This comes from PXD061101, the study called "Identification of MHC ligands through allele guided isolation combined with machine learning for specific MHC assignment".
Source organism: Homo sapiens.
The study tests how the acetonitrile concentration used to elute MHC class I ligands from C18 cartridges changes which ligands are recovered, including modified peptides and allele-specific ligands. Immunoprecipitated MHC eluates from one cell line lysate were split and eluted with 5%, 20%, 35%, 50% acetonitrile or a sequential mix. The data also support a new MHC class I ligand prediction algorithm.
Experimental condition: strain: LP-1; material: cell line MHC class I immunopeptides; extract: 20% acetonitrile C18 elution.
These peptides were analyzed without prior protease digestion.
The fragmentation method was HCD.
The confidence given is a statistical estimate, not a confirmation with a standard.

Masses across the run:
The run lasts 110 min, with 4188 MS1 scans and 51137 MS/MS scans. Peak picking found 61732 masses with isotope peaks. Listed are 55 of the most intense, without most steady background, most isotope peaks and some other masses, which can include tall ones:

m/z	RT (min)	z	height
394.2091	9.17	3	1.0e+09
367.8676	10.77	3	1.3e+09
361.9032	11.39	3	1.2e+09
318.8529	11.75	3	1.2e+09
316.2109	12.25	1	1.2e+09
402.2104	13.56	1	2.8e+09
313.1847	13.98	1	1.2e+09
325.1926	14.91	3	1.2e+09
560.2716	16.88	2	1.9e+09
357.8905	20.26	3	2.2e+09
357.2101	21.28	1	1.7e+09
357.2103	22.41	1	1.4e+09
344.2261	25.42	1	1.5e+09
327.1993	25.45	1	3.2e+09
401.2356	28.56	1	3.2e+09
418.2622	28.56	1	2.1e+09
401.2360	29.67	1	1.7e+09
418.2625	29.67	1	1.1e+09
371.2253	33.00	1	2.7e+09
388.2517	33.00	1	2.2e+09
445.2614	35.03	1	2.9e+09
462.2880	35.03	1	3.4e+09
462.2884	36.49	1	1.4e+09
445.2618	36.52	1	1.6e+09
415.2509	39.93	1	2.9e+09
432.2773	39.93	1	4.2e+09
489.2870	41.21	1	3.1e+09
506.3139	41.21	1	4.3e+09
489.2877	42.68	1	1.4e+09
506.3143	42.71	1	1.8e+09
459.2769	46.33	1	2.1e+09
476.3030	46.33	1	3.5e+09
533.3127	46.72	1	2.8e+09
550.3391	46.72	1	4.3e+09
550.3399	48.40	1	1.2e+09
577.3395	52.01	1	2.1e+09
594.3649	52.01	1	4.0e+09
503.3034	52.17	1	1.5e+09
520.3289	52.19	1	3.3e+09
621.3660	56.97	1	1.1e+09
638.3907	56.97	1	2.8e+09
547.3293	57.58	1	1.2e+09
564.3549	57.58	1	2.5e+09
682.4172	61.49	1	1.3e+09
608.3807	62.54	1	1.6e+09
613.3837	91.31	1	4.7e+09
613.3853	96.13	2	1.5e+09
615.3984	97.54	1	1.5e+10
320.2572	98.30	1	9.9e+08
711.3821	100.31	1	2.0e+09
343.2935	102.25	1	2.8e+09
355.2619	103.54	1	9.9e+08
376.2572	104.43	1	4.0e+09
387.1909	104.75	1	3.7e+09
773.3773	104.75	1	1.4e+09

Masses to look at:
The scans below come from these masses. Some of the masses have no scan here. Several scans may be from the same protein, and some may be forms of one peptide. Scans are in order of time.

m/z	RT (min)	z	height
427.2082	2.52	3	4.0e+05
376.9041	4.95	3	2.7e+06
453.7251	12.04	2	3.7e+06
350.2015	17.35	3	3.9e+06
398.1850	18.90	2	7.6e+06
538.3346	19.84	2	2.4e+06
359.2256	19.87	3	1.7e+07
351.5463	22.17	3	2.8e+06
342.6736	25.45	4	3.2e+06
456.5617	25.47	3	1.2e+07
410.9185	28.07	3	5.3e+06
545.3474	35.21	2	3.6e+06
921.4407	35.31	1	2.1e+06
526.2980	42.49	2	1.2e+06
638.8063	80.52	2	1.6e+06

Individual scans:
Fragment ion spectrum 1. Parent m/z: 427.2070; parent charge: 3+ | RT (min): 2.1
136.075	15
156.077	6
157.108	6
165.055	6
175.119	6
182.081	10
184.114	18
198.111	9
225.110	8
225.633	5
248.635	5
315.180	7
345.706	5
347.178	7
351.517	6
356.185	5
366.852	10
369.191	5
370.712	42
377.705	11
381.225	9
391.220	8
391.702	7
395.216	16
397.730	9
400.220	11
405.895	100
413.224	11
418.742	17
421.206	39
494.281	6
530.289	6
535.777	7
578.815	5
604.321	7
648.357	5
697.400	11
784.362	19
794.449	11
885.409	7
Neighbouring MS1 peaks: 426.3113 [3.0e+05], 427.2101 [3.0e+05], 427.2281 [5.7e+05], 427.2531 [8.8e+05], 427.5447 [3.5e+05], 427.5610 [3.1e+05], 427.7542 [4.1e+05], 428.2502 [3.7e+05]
Rank 1: RTHTGERPYY
Match confidence: high, 90%
Interpreted peaks: 136.075 [imm Y], 182.081 [y1], 198.111 [b3++], 248.635 [b4++], 395.216 [b3], 421.206 [precursor-H2O+++], 784.362 [y6], 885.409 [y7]

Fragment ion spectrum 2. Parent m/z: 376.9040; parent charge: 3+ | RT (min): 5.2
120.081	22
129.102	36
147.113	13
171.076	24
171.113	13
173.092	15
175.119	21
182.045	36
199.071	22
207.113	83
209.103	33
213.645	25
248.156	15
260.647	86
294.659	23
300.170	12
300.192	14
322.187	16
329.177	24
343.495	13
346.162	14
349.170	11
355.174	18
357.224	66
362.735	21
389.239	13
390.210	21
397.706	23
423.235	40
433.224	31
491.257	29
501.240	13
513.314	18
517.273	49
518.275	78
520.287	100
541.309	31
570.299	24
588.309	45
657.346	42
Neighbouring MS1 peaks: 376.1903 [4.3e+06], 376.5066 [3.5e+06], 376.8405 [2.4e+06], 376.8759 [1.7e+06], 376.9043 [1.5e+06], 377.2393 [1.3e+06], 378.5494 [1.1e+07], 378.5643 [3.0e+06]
Rank 1: KVKSSPLIEK
Match confidence: high, 85%
Interpreted peaks: 129.102 [y1-H2O], 147.113 [y1], 300.192 [y5++], 389.239 [y3]

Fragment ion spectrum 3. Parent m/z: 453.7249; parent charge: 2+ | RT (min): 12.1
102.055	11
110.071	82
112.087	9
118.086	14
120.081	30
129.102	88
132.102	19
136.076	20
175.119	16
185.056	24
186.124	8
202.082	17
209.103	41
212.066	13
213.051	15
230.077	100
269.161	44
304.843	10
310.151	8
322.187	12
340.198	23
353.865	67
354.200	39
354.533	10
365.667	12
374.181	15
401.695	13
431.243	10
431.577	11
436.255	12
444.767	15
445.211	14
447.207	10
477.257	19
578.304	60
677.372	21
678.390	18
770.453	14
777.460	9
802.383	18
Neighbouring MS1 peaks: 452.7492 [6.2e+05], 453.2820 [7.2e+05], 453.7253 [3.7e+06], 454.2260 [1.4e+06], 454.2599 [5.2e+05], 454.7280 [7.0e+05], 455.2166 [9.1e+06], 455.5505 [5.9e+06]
Rank 1: DNVTHAHL
Match confidence: very high, 99%
Interpreted peaks: 110.071 [imm H], 132.102 [y1], 202.082 [a2], 209.103 [internal HA], 212.066 [b2-H2O], 213.051 [b2-NH3], 230.077 [b2], 269.161 [y2], 310.151 [internal THA], 322.187 [y3-H2O], 340.198 [y3], 445.211 [precursor-NH3++], 447.207 [internal THAH], 477.257 [y4], 578.304 [y5], 677.372 [y6]

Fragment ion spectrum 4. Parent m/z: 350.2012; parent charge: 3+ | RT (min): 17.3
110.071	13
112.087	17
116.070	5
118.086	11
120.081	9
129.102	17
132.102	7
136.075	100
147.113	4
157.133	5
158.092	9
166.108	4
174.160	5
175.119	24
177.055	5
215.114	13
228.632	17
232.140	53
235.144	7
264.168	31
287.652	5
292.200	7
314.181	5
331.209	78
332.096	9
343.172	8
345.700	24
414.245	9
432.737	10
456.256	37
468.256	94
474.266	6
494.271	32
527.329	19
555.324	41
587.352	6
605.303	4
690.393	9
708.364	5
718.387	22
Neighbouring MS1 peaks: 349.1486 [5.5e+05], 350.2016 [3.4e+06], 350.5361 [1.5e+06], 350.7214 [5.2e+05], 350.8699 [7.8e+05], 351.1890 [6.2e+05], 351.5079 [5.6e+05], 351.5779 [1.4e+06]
Rank 1: LARDVYVGR
Match confidence: very high, 99%
Interpreted peaks: 112.087 [imm R-NH3], 136.075 [imm Y], 157.133 [a2], 158.092 [y1-NH3], 166.108 [y3++], 175.119 [y1], 215.114 [y2-NH3], 228.632 [b4++], 232.140 [y2], 314.181 [y3-NH3], 331.209 [y3], 343.172 [internal ARD], 432.737 [y7++], 456.256 [b4], 468.256 [y8++], 494.271 [y4], 527.329 [a5], 555.324 [b5], 690.393 [a6], 708.364 [y6], 718.387 [b6]

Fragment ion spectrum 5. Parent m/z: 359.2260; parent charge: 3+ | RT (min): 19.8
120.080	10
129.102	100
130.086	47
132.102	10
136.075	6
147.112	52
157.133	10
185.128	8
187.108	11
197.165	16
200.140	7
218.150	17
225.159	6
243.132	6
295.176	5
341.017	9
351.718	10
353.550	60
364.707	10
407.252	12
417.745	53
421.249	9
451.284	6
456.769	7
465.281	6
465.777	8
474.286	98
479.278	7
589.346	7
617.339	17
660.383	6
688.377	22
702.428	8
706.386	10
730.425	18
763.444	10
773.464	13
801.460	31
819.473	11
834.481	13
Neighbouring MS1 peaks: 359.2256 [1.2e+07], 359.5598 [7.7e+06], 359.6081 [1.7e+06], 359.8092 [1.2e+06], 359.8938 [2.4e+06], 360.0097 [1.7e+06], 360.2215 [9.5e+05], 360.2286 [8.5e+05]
Rank 1: KLAERFLAK
Match confidence: very high, 99%
Interpreted peaks: 120.080 [imm F], 129.102 [y1-H2O], 130.086 [y1-NH3], 147.112 [y1], 157.133 [internal LA-CO], 185.128 [internal LA], 200.140 [y2-H2O], 218.150 [y2], 225.159 [b2-NH3], 353.550 [precursor-NH3+++], 364.707 [b6-NH3++], 417.745 [y7++], 421.249 [b7-NH3++], 456.769 [b8-NH3++], 465.281 [b8++], 465.777 [y8-NH3++], 474.286 [y8++], 763.444 [y6], 834.481 [y7]

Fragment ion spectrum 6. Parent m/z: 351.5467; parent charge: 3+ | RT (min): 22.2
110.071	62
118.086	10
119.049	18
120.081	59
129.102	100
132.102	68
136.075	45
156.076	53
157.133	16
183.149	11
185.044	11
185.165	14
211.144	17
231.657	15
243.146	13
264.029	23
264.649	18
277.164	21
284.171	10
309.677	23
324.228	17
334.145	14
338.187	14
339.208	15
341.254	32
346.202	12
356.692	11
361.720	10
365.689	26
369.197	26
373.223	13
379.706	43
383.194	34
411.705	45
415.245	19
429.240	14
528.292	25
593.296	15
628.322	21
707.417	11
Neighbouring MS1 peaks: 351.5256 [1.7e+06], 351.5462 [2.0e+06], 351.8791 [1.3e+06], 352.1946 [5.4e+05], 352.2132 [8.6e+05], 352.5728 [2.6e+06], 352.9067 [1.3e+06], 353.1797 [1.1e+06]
Rank 1: KVIPSPFKH
Match confidence: very high, 99%
Interpreted peaks: 110.071 [imm H], 120.081 [imm F], 156.076 [y1], 211.144 [b2-NH3], 264.649 [y4++], 284.171 [y2], 324.228 [b3-NH3], 341.254 [b3], 356.692 [y6++], 373.223 [internal PFK], 528.292 [y4]

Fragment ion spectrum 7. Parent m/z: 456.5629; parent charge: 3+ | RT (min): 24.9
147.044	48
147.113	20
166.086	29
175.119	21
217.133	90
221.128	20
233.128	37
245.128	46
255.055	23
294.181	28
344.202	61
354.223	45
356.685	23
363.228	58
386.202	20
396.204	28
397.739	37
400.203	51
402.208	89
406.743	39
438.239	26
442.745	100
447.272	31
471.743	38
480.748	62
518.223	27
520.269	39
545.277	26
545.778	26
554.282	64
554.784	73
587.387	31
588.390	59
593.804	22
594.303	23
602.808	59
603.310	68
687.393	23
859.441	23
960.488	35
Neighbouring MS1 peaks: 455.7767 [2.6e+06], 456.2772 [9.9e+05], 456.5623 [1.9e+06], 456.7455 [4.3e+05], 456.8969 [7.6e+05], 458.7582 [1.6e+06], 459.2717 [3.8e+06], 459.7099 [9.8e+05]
Rank 1: YPFTGDHKQKF
Match confidence: very high, 99%
Interpreted peaks: 166.086 [y1], 233.128 [a2], 294.181 [y2], 344.202 [y5++], 402.208 [y10+++], 471.743 [y8-H2O++], 480.748 [y8++], 518.223 [internal PFTGD], 545.277 [y9-H2O++], 545.778 [y9-H2O++ M+1], 554.282 [y9++], 554.784 [y9++ M+1], 593.804 [y10-H2O++], 594.303 [y10-H2O++ M+1], 602.808 [y10++], 603.310 [y10++ M+1], 687.393 [y5], 859.441 [y7], 960.488 [y8]

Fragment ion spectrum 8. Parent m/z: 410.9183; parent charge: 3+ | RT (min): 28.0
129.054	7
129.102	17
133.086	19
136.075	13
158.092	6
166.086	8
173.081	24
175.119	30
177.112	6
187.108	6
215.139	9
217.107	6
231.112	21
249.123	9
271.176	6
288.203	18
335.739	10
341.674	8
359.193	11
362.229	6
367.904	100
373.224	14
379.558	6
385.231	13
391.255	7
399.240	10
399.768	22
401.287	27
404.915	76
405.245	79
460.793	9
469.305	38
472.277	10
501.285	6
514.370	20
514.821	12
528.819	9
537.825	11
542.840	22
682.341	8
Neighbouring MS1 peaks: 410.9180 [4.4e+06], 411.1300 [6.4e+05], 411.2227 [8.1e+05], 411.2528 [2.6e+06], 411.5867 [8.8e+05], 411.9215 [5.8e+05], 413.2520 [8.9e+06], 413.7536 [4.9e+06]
Rank 1: EFRQRIILR
Match confidence: very high, 99%
Interpreted peaks: 158.092 [y1-NH3], 175.119 [y1], 249.123 [a2], 271.176 [y2-NH3], 288.203 [y2], 335.739 [y5++], 359.193 [b5++], 367.904 [y8+++], 391.255 [y6-NH3++], 399.768 [y6++], 401.287 [y3], 404.915 [precursor-H2O+++], 405.245 [precursor-NH3+++], 469.305 [y7-NH3++], 472.277 [b7++], 514.370 [y4], 528.819 [b8++], 542.840 [y8-NH3++]

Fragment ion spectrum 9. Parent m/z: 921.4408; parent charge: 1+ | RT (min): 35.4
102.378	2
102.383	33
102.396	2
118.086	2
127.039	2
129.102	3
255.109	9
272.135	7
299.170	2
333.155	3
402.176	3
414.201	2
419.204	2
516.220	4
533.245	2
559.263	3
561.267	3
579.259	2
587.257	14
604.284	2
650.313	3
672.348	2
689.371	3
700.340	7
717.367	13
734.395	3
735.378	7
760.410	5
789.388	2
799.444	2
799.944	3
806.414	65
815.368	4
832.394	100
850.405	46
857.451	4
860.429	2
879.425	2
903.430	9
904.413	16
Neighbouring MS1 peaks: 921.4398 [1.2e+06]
Rank 1: DRFGGALDA
Match confidence: very high, 99%
Interpreted peaks: 272.135 [b2], 299.170 [internal GGAL], 333.155 [internal FGGA], 419.204 [b3], 516.220 [b5-NH3], 533.245 [b5], 587.257 [b6-NH3], 604.284 [b6], 650.313 [y7], 689.371 [a7], 700.340 [b7-NH3], 717.367 [b7], 789.388 [y8-NH3], 806.414 [y8], 815.368 [b8-NH3], 832.394 [b8], 903.430 [precursor-H2O], 904.413 [precursor-NH3]

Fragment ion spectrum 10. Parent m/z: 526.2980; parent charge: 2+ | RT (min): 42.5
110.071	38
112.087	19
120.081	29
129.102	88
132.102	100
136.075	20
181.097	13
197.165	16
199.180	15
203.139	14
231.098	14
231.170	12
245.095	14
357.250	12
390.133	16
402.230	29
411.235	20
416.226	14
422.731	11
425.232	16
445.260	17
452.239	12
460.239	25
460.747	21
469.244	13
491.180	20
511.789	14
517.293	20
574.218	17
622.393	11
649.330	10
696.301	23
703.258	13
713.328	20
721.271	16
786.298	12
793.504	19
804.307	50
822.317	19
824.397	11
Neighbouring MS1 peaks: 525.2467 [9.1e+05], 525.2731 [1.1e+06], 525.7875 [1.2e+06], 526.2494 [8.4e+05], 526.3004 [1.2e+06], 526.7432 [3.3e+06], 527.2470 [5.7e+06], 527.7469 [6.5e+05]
Rank 1: EEALRLHAL
Match confidence: high, 90%
Interpreted peaks: 110.071 [imm H], 112.087 [imm R-NH3], 132.102 [y1], 203.139 [y2], 231.098 [a2], 416.226 [b7-H2O++], 425.232 [b7++], 452.239 [b8-NH3++], 460.747 [b8++], 517.293 [precursor-H2O++], 793.504 [y7]

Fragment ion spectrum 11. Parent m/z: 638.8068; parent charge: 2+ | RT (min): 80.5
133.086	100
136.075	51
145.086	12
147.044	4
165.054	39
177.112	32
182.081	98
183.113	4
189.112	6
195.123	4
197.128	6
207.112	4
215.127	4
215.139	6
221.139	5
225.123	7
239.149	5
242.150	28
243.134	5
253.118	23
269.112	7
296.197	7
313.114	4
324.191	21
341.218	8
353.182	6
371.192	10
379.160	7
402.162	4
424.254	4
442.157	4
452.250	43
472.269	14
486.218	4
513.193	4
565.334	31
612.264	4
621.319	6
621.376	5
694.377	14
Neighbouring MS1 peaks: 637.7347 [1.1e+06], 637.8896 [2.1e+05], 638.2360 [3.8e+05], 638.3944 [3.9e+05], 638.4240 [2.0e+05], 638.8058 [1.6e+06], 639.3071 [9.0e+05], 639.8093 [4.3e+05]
Rank 1: [-17.0265]-QVIQLEDGSAAY
Match confidence: very high, 98%
Interpreted peaks: 136.075 [imm Y], 182.081 [y1], 183.113 [a2], 215.139 [internal LE-CO], 225.123 [internal LE-H2O], 242.150 [internal IQ], 243.134 [internal LE], 253.118 [y2], 296.197 [a3], 324.191 [b3], 341.218 [internal VIQ], 353.182 [internal QLE-H2O], 371.192 [internal QLE], 424.254 [a4], 452.250 [b4], 486.218 [internal QLED], 565.334 [b5], 694.377 [b6]

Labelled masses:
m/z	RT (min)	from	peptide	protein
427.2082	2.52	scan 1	RTHTGERPYY	ZNF143
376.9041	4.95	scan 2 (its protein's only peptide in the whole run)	KVKSSPLIEK	RCSD1 (rests on one peptide)
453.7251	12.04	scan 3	DNVTHAHL	SFI1
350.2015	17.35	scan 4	LARDVYVGR	MFNG
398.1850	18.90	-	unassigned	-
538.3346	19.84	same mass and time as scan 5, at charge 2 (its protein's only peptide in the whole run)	KLAERFLAK	SRGAP2 (or a close relative) (rests on one peptide)
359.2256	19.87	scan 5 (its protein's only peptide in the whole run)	KLAERFLAK	SRGAP2 (or a close relative) (rests on one peptide)
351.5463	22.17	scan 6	KVIPSPFKH	SHMT2
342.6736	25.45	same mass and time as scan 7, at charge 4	YPFTGDHKQKF	ACLY
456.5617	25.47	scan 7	YPFTGDHKQKF	ACLY
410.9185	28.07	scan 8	EFRQRIILR	SFI1
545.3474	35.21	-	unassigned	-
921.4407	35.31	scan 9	DRFGGALDA	ACLY
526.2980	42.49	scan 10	EEALRLHAL	RHPN1
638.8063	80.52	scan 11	[-17.0265]-QVIQLEDGSAAY	ZNF143

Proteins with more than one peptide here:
- Scans 1 and 11: 2 peptides of Zinc finger protein 143 (ZNF143, P52747). These scans cover residues 76-87 and 349-358 of its 638 residues.
- Scans 3 and 8: 2 peptides of Protein SFI1 homolog (SFI1, A8K8P3). These scans cover residues 213-221 and 394-401 of its 1242 residues.
- Scans 7 and 9: 2 peptides of ATP-citrate synthase (ACLY, P53396). These scans cover residues 531-541 and 933-941 of its 1101 residues.